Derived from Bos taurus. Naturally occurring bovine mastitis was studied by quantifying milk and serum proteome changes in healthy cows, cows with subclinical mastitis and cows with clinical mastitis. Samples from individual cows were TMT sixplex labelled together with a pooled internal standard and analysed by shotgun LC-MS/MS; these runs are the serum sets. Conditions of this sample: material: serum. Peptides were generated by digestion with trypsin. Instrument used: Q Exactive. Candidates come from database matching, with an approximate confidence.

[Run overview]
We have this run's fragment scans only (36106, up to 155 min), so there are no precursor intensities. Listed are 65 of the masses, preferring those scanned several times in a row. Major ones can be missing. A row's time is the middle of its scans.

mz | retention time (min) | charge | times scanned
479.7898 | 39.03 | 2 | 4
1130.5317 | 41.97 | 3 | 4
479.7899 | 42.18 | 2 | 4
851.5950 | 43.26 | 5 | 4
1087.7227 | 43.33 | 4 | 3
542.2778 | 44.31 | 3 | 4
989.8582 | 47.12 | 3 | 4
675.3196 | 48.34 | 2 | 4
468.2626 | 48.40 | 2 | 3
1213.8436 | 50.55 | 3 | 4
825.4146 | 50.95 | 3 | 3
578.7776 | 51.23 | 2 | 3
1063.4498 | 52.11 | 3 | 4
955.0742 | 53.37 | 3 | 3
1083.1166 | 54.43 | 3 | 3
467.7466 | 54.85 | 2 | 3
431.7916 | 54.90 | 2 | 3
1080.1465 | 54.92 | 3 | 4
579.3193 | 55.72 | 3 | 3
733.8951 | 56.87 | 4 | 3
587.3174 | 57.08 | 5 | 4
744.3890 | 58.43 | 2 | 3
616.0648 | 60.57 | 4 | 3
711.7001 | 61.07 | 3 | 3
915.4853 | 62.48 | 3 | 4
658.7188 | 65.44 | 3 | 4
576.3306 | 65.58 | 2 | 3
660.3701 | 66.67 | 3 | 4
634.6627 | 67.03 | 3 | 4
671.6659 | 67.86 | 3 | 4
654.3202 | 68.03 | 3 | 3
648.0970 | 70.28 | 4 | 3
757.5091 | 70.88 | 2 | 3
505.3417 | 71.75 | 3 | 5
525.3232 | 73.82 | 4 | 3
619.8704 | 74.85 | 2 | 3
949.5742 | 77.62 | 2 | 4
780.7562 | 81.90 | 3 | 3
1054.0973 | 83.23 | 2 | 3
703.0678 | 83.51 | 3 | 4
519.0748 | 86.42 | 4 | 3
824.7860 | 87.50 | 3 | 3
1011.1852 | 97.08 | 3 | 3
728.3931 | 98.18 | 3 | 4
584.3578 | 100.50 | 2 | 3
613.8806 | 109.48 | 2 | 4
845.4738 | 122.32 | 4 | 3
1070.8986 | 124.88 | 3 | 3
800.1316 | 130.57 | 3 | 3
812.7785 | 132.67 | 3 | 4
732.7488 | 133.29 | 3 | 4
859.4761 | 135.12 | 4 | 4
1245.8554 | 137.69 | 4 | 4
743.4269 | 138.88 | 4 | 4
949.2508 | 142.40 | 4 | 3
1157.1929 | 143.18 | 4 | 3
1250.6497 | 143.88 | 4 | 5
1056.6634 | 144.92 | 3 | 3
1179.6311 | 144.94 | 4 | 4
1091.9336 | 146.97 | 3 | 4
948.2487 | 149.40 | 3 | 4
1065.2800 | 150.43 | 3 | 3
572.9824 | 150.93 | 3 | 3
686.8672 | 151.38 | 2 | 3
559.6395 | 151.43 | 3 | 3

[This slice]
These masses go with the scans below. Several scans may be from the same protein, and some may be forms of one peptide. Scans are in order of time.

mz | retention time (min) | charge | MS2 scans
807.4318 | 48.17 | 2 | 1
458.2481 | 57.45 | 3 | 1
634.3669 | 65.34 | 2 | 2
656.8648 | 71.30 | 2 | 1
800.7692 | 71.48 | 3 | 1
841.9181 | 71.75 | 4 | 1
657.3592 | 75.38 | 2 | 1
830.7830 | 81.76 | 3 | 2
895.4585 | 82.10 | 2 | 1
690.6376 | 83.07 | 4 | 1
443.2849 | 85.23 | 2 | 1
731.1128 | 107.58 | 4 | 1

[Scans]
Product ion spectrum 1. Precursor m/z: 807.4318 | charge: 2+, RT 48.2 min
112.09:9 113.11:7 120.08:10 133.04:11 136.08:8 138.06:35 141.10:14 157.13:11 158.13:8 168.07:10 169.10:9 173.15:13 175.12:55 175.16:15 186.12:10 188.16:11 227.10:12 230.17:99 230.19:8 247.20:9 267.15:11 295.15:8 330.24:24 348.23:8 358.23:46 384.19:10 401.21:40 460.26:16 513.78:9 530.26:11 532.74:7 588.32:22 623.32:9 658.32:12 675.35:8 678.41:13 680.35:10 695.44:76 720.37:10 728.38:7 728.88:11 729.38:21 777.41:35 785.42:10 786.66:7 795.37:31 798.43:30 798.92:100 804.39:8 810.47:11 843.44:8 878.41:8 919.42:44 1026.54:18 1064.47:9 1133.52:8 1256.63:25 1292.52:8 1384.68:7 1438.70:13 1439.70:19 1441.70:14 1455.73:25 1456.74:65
Identified fragments: 798.92 [precursor-NH3²⁺], 230.17 [tag ion], 695.44 [y3], 175.12 [y1], 358.23 [b1], 919.42 [b6], 798.43 [precursor-H2O²⁺], 1256.63 [y8], 330.24 [a1], 588.32 [b3], 1026.54 [y6], 678.41 [y3-NH3], 658.32 [b4-NH3], 810.47 [y4], 720.37 [b8²⁺], 112.09 [imm R-NH3], 513.78 [y6²⁺], 804.39 [b5], 136.08 [imm Y], 675.35 [b4]
Top hit: [TMT6plex]-QTESEDK[TMT6plex]YR (prob. 99%)

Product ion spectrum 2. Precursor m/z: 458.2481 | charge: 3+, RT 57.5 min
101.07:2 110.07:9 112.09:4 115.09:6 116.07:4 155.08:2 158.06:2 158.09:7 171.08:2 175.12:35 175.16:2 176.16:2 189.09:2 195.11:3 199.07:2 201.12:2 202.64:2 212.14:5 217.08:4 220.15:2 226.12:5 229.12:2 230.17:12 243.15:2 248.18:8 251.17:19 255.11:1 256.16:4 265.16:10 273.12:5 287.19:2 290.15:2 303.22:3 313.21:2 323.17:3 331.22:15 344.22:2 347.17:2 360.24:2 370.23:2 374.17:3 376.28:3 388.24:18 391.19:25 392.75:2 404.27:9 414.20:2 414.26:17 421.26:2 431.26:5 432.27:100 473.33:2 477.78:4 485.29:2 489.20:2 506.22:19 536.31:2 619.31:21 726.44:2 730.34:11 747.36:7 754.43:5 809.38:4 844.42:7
Identified fragments: 432.27 [b2], 175.12 [y1], 391.19 [y3], 619.31 [y5], 506.22 [y4], 414.26 [b2-H2O], 331.22 [b1], 230.17 [tag ion], 730.34 [y6-NH3], 404.27 [a2], 844.42 [y7], 158.09 [y1-NH3], 747.36 [y6], 273.12 [y2-NH3], 754.43 [b5], 226.12 [int. PQ], 217.08 [int. DT], 112.09 [imm R-NH3], 323.17 [int. PPQ], 303.22 [a1], 374.17 [y3-NH3], 195.11 [int. PP], 726.44 [a5], 489.20 [y4-NH3], 189.09 [int. DT-CO], 199.07 [int. DT-H2O], 290.15 [y2], 229.12 [int. LD], 201.12 [int. LD-CO], 414.20 [y7-NH3²⁺], 101.07 [imm Q]
Top hit: [TMT6plex]-TTPPQLDTDR (prob. 99%)

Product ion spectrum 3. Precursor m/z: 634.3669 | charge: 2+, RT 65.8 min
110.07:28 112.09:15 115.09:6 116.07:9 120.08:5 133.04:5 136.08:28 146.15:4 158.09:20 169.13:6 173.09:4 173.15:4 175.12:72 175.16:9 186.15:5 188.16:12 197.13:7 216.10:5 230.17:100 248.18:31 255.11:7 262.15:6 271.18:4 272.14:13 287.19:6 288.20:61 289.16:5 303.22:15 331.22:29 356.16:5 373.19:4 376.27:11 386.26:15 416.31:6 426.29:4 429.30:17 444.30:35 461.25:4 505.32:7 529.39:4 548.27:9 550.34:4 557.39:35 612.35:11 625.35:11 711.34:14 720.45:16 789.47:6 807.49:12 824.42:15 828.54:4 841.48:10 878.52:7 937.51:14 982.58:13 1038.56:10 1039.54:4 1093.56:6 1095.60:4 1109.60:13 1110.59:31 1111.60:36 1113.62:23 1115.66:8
Identified fragments: 230.17 [tag ion], 175.12 [y1], 557.39 [b3], 444.30 [b2], 331.22 [b1], 136.08 [imm Y], 158.09 [y1-NH3], 720.45 [b4], 303.22 [a1], 112.09 [imm R-NH3], 824.42 [y7], 937.51 [y8], 711.34 [y6], 272.14 [y2-NH3], 807.49 [b5], 625.35 [precursor-H2O²⁺], 548.27 [y5], 878.52 [b6], 416.31 [a2], 789.47 [b5-H2O], 216.10 [int. TN], 289.16 [y2], 529.39 [a3], 373.19 [y3-NH3], 173.09 [int. AT], 461.25 [y4], 426.29 [b2-H2O]
Top hit: [TMT6plex]-TLIYSATNR (prob. 60%) / [TMT6plex]-TIIYGTTNR (prob. 10%)

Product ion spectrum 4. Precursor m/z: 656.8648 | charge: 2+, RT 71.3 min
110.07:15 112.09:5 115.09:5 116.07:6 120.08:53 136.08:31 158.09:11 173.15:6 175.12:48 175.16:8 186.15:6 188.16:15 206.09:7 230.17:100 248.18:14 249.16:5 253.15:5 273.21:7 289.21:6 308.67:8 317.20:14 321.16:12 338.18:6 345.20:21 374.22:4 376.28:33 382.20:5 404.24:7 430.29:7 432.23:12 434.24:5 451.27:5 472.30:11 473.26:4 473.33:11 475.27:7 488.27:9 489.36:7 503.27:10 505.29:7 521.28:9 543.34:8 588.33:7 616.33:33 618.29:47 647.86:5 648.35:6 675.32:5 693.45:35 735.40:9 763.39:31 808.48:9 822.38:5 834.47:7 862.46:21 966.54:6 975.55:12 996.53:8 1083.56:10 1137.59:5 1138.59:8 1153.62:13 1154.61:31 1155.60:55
Identified fragments: 230.17 [tag ion], 120.08 [imm F], 175.12 [y1], 616.33 [b4], 136.08 [imm Y], 763.39 [b5], 862.46 [b6], 317.20 [b1], 321.16 [y2-NH3], 975.55 [b7], 158.09 [y1-NH3], 735.40 [a5], 488.27 [b3], 996.53 [y8], 588.33 [a4], 834.47 [a6], 648.35 [precursor-NH3²⁺], 338.18 [y2], 289.21 [a1], 112.09 [imm R-NH3], 647.86 [precursor-H2O²⁺], 434.24 [y3-NH3], 451.27 [y3], 374.22 [b2]
Top hit: [TMT6plex]-SGNQFVLYR (prob. 99%)
Probable second peptide in the scan: [TMT6plex]-DSADGFLK[TMT6plex], 2+, precursor 655.87. Ions: 376.28 [y1], 432.23 [b2], 489.36 [y2], 503.27 [b3], 618.29 [b4], 675.32 [b5], 693.45 [y4], 808.48 [y5], 822.38 [b6], 966.54 [y7]

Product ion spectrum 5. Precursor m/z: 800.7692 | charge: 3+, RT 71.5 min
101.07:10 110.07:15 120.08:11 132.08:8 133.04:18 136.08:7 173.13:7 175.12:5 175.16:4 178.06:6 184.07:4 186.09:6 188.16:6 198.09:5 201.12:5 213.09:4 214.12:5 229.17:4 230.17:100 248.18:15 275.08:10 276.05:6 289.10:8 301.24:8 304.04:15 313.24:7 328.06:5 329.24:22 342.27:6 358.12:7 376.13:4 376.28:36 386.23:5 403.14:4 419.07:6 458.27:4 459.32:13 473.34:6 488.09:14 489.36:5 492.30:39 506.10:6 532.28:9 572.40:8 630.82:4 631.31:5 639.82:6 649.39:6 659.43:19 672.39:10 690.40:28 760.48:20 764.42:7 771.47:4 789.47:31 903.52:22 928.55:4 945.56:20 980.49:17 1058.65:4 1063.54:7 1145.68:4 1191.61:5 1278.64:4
Identified fragments: 230.17 [tag ion], 492.30 [b2], 376.28 [y1], 789.47 [b5], 690.40 [b4], 329.24 [b1], 903.52 [b6], 945.56 [y7-CH4SO], 760.48 [y5-CH4SO], 659.43 [y4-CH4SO], 133.04 [imm C(cam)], 459.32 [y2-CH4SO], 672.39 [b4-H2O], 101.07 [imm Q], 572.40 [y3-CH4SO], 301.24 [a1], 358.12 [int. C[Carbamidomethyl]QS-H2O], 136.08 [imm Y], 1063.54 [b7], 1191.61 [b8], 1145.68 [y9-CH4SO], 403.14 [int. NC[Carbamidomethyl]Q], 771.47 [b5-H2O], 1278.64 [b9], 376.13 [int. C[Carbamidomethyl]QS], 1058.65 [y8-CH4SO]
Top hit: [TMT6plex]-VYPTVNC[Carbamidomethyl]QSLGQTSLM[Oxidation]K[TMT6plex] (prob. 90%)

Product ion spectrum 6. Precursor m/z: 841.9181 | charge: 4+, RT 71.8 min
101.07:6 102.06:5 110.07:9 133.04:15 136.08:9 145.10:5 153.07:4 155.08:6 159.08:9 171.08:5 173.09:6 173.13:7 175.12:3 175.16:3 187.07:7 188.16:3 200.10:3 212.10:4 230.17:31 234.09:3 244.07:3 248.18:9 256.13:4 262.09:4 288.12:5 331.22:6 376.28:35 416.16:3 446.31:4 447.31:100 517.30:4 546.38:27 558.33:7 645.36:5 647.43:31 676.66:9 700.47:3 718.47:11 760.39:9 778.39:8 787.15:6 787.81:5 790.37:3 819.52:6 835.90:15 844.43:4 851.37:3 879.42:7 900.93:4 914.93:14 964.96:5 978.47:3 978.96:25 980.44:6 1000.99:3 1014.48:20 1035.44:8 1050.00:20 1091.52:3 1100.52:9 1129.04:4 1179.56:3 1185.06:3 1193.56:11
Identified fragments: 447.31 [y2], 376.28 [y1], 647.43 [y4], 230.17 [tag ion], 546.38 [y3], 978.96 [b12²⁺], 1050.00 [b14²⁺], 1014.48 [b13²⁺], 133.04 [imm C(cam)], 835.90 [b9²⁺], 914.93 [b11²⁺], 1193.56 [b17²⁺], 718.47 [y5], 760.39 [b4], 136.08 [imm Y], 159.08 [int. SA], 1100.52 [b15²⁺], 778.39 [b8²⁺], 1035.44 [b6], 187.07 [int. GE], 879.42 [b10²⁺], 173.09 [int. AT], 331.22 [b1], 819.52 [y6], 101.07 [imm Q], 155.08 [int. AT-H2O], 145.10 [int. AT-CO], 288.12 [int. TGE], 102.06 [imm E], 645.36 [b3], 1129.04 [b16²⁺], 517.30 [b2], 262.09 [int. C[Carbamidomethyl]T], 1091.52 [b15-H2O²⁺], 200.10 [int. AQ], 234.09 [int. C[Carbamidomethyl]T-CO], 244.07 [int. C[Carbamidomethyl]T-H2O]
Top hit: [TMT6plex]-TWQDC[Carbamidomethyl]DYK[TMT6plex]DSAQAATGEC[Carbamidomethyl]TATVAK[TMT6plex] (prob. 99%)

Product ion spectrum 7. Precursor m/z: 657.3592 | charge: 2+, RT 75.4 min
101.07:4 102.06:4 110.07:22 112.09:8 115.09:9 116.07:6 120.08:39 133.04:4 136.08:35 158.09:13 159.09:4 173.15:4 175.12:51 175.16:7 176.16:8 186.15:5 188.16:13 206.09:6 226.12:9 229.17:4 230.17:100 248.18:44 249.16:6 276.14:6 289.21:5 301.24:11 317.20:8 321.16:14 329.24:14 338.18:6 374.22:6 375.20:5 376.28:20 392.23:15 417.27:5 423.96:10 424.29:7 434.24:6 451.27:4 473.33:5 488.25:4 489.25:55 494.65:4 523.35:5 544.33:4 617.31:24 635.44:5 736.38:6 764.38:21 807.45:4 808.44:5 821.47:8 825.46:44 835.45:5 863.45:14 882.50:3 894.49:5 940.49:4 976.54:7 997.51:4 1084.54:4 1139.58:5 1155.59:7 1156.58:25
Against scan 4, this peptide measures about 0.99 Da heavier. Shared peaks include that scan's b1, b2, y1, y2 and y3. Shifted by that mass: that scan's b3 to 489.25, b4 to 617.31, b5 to 764.38, b6 to 863.45, b7 to 976.54.
Identified fragments: 230.17 [tag ion], 489.25 [b3], 175.12 [y1], 825.46 [y6], 120.08 [imm F], 136.08 [imm Y], 617.31 [b4], 764.38 [b5], 863.45 [b6], 321.16 [y2-NH3], 158.09 [y1-NH3], 112.09 [imm R-NH3], 317.20 [b1], 976.54 [b7], 338.18 [y2], 276.14 [int. QF], 434.24 [y3-NH3], 736.38 [a5], 374.22 [b2], 835.45 [a6], 289.21 [a1], 808.44 [y6-NH3], 375.20 [int. QFV], 101.07 [imm Q], 451.27 [y3], 997.51 [y8], 940.49 [y7]
Top hit: [TMT6plex]-SGN[Deamidated]QFVLYR (prob. 99%)

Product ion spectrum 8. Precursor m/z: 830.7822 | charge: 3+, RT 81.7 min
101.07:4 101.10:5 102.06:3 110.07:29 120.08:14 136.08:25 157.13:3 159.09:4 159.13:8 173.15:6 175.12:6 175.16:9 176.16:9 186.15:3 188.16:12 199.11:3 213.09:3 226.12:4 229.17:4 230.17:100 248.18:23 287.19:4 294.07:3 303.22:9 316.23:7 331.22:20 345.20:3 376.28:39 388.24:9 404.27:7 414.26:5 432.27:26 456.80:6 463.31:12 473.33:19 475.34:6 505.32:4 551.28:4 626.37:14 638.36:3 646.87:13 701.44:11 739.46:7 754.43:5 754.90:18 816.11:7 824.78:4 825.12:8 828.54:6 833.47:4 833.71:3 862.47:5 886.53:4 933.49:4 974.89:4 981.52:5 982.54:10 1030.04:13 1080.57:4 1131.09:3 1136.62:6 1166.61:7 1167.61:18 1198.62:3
Against scan 2, this peptide measures about 1117.60 Da heavier. Recurring here: scan 2's b1, b2 and b5.
Identified fragments: 230.17 [tag ion], 376.28 [y1], 432.27 [b2], 136.08 [imm Y], 331.22 [b1], 754.90 [y10²⁺], 120.08 [imm F], 626.37 [b4], 1030.04 [y15²⁺], 646.87 [y8²⁺], 463.31 [y2], 982.54 [b7], 303.22 [a1], 825.12 [precursor-H2O³⁺ iso1], 739.46 [y4], 404.27 [a2], 1136.62 [y7], 981.52 [y14²⁺], 414.26 [b2-H2O], 754.43 [b5], 101.07 [imm Q], 226.12 [int. PQ], 886.53 [y5], 824.78 [precursor-H2O³⁺], 1080.57 [y16²⁺], 551.28 [int. PPQLD], 1198.62 [b9], 199.11 [int. TP]
Top hit: [TMT6plex]-TTPPQLDTDRSYFLYSK[TMT6plex] (prob. 99%)

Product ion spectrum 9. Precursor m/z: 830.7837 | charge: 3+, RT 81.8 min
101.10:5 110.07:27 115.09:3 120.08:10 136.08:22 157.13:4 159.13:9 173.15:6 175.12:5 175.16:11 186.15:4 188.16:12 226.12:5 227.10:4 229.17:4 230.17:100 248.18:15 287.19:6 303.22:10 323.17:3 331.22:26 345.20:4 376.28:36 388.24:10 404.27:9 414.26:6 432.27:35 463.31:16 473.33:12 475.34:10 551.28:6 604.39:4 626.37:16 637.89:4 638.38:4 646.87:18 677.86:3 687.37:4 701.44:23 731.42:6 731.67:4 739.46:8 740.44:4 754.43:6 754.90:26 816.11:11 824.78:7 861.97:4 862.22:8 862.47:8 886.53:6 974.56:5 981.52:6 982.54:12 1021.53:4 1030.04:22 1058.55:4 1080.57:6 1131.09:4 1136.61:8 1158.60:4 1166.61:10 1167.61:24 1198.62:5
Same precursor as scan 8 and at about the same time. Recurring here: scan 8's y4, y5, y7, y8²⁺, y10²⁺, y14²⁺, y15²⁺ and y16²⁺.
Identified fragments: 230.17 [tag ion], 376.28 [y1], 432.27 [b2], 754.90 [y10²⁺], 331.22 [b1], 136.08 [imm Y], 1030.04 [y15²⁺], 646.87 [y8²⁺], 626.37 [b4], 463.31 [y2], 982.54 [b7], 120.08 [imm F], 303.22 [a1], 404.27 [a2], 739.46 [y4], 1136.61 [y7], 824.78 [precursor-H2O³⁺], 1080.57 [y16²⁺], 754.43 [b5], 886.53 [y5], 981.52 [y14²⁺], 551.28 [int. PPQLD], 414.26 [b2-H2O], 226.12 [int. PQ], 1198.62 [b9], 1021.53 [y15-NH3²⁺], 323.17 [int. PPQ], 677.86 [b10²⁺]
Top hit: [TMT6plex]-TTPPQLDTDRSYFLYSK[TMT6plex] (prob. 99%)

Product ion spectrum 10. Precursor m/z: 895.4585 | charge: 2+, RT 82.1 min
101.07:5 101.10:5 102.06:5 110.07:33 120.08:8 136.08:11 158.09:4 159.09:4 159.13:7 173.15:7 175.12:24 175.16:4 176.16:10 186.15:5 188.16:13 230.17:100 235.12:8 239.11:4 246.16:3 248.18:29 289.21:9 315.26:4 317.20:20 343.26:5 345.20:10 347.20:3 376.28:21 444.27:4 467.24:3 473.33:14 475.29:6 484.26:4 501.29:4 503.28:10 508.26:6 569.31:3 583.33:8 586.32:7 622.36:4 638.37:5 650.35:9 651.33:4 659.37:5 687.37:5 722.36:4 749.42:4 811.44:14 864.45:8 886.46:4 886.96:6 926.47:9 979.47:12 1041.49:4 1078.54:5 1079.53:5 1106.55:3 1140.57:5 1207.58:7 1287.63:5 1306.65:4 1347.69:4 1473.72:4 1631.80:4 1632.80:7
Identified fragments: 230.17 [tag ion], 110.07 [imm H], 175.12 [y1], 317.20 [b1], 811.44 [y7], 979.47 [b6], 503.28 [b2], 926.47 [y8], 289.21 [a1], 650.35 [b3], 583.33 [y5], 120.08 [imm F], 864.45 [b5], 1207.58 [b8], 886.96 [precursor-H2O²⁺ iso1], 475.29 [a2], 1079.53 [b7 iso1], 1078.54 [b7], 1287.63 [y11], 102.06 [imm E], 1140.57 [y10], 1306.65 [b9], 886.46 [precursor-H2O²⁺], 722.36 [b10²⁺], 1473.72 [y12], 239.11 [int. HT], 158.09 [y1-NH3], 1041.49 [y9], 484.26 [y4], 749.42 [b4], 159.09 [imm W], 622.36 [a3], 467.24 [y4-NH3], 246.16 [y2], 347.20 [y3]
Top hit: [TMT6plex]-SWFVDDVEVHTAR (prob. 99%)

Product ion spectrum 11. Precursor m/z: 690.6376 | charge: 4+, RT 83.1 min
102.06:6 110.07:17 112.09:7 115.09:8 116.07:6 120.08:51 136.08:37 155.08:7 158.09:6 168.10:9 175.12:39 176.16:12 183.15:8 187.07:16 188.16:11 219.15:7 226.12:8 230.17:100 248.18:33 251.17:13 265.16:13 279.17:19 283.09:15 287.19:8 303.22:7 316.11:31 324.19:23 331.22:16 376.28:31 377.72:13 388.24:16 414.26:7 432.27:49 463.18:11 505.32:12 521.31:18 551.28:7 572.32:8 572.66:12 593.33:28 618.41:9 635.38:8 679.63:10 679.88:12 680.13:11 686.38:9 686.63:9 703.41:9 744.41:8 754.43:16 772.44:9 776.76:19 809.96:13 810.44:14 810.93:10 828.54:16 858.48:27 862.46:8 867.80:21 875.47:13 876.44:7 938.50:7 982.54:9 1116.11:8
Against scan 9, this peptide measures about 269.19 Da heavier. The peaks in common include that scan's b1, b2, b5 and b7. Shifted by that mass, divided by the ion's charge: scan 9's y14²⁺ to 1116.11 (y16²⁺ here).
Identified fragments: 230.17 [tag ion], 120.08 [imm F], 432.27 [b2], 175.12 [y1], 136.08 [imm Y], 776.76 [y17³⁺], 521.31 [y10³⁺], 754.43 [b5], 331.22 [b1], 810.44 [y18³⁺], 686.38 [precursor-NH3⁴⁺], 982.54 [b7], 703.41 [y9²⁺], 686.63 [precursor-NH3⁴⁺ iso1], 1116.11 [y16²⁺], 744.41 [y16³⁺], 414.26 [b2-H2O], 876.44 [b13²⁺], 551.28 [int. PPQLD], 112.09 [imm R-NH3], 938.50 [y13-NH3²⁺], 303.22 [a1], 158.09 [y1-NH3]
Top hit: [TMT6plex]-TTPPQLDTDRSYFLYSK[TMT6plex]LR (prob. 99%)

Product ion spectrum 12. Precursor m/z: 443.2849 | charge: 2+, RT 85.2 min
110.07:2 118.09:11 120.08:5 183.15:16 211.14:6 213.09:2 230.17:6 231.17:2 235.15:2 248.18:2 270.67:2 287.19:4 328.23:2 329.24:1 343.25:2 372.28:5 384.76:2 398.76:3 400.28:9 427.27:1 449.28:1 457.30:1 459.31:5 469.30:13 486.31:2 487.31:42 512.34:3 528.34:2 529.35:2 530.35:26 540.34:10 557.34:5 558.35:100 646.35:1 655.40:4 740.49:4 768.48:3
Identified fragments: 558.35 [b4], 487.31 [b3], 530.35 [a4], 183.15 [int. PI-CO], 469.30 [b3-H2O], 118.09 [y1], 540.34 [b4-H2O], 400.28 [b2], 230.17 [tag ion], 211.14 [int. PI], 459.31 [a3], 372.28 [a2], 287.19 [b1], 655.40 [b5], 740.49 [a6], 768.48 [b6], 328.23 [y3], 231.17 [y2]
Top hit: [TMT6plex]-GLSAPIV (prob. 99%)

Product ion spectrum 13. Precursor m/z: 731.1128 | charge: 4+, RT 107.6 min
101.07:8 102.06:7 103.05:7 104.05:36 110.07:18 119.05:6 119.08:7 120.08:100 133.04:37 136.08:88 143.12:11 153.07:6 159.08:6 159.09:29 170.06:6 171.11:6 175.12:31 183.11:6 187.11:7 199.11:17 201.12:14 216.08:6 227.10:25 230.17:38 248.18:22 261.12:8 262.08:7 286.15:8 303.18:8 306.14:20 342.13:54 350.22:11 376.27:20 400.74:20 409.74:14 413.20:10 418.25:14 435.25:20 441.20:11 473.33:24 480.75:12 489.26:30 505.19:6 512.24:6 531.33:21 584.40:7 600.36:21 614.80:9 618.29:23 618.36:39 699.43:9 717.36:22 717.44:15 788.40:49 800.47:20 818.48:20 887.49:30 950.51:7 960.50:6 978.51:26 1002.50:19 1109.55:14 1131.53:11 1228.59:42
Identified fragments: 120.08 [imm F], 136.08 [imm Y], 342.13 [int. PED], 788.40 [y6], 1228.59 [y10], 618.36 [b4], 230.17 [tag ion], 133.04 [imm C(cam)], 104.05 [imm M], 175.12 [y1], 489.26 [y3], 159.09 [imm W], 978.51 [b7], 227.10 [int. PE], 600.36 [b4-H2O], 531.33 [b3], 818.48 [b6], 306.14 [int. TGF], 800.47 [b6-H2O], 1002.50 [y8], 199.11 [int. PE-CO], 717.44 [b5], 201.12 [int. LS], 418.25 [b2], 441.20 [int. PEDV], 1131.53 [y9], 143.12 [int. VA-CO], 614.80 [y10²⁺], 699.43 [b5-H2O], 101.07 [imm Q], 303.18 [y2], 286.15 [y2-NH3], 261.12 [int. YP], 187.11 [int. SV], 262.08 [int. TC[Carbamidomethyl]], 102.06 [imm E], 950.51 [a7], 171.11 [int. VA], 512.24 [int. PEDVA], 159.08 [int. TG], 183.11 [int. LS-H2O], 960.50 [b7-H2O], 505.19 [int. YPED]
Top hit: [TMT6plex]-STLSVTC[Carbamidomethyl]M[Oxidation]VTGFYPEDVAVEWQR selected as M+1 (prob. 99%)

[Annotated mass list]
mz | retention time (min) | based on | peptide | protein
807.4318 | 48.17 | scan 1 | [TMT6plex]-QTESEDK[TMT6plex]YR | Ig-like domain-containing protein (A0AAA9T0J6)
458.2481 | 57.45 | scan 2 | [TMT6plex]-TTPPQLDTDR | Ig-like domain-containing protein (A0AAA9T0J6)
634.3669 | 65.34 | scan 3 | [TMT6plex]-TLIYSATNR (uncertain) | -
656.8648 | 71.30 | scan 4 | [TMT6plex]-SGNQFVLYR | KNG1 (or a close relative)
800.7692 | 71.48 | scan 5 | [TMT6plex]-VYPTVNC[Carbamidomethyl]QSLGQTSLM[Oxidation]K[TMT6plex] | a variant or close relative of KNG1
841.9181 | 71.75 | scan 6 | [TMT6plex]-TWQDC[Carbamidomethyl]DYK[TMT6plex]DSAQAATGEC[Carbamidomethyl]TATVAK[TMT6plex] | KNG1
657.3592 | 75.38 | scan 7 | [TMT6plex]-SGN[Deamidated]QFVLYR | KNG1 (or a close relative)
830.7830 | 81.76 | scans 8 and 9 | [TMT6plex]-TTPPQLDTDRSYFLYSK[TMT6plex] | Ig-like domain-containing protein (A0AAA9T0J6)
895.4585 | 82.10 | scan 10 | [TMT6plex]-SWFVDDVEVHTAR | Ig-like domain-containing protein (A0AAA9T0J6)
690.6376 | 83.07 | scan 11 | [TMT6plex]-TTPPQLDTDRSYFLYSK[TMT6plex]LR | Ig-like domain-containing protein (A0AAA9T0J6)
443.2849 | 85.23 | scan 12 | [TMT6plex]-GLSAPIV | Ig-like domain-containing protein (A0AAA9T0J6)
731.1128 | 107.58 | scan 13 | [TMT6plex]-STLSVTC[Carbamidomethyl]M[Oxidation]VTGFYPEDVAVEWQR selected as M+1 | Ig-like domain-containing protein (A0AAA9T0J6)

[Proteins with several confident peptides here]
- Scans 1, 2, 8, 9, 10, 11, 12 and 13: 7 peptides of Ig-like domain-containing protein (A0AAA9T0J6). These scans cover residues 121-133, 172-178, 206-228 and 231-258 of its 364 residues.
- Scans 4, 5, 6 and 7: 3 peptides of Kininogen-1 (KNG1, P01044) or of its close relatives.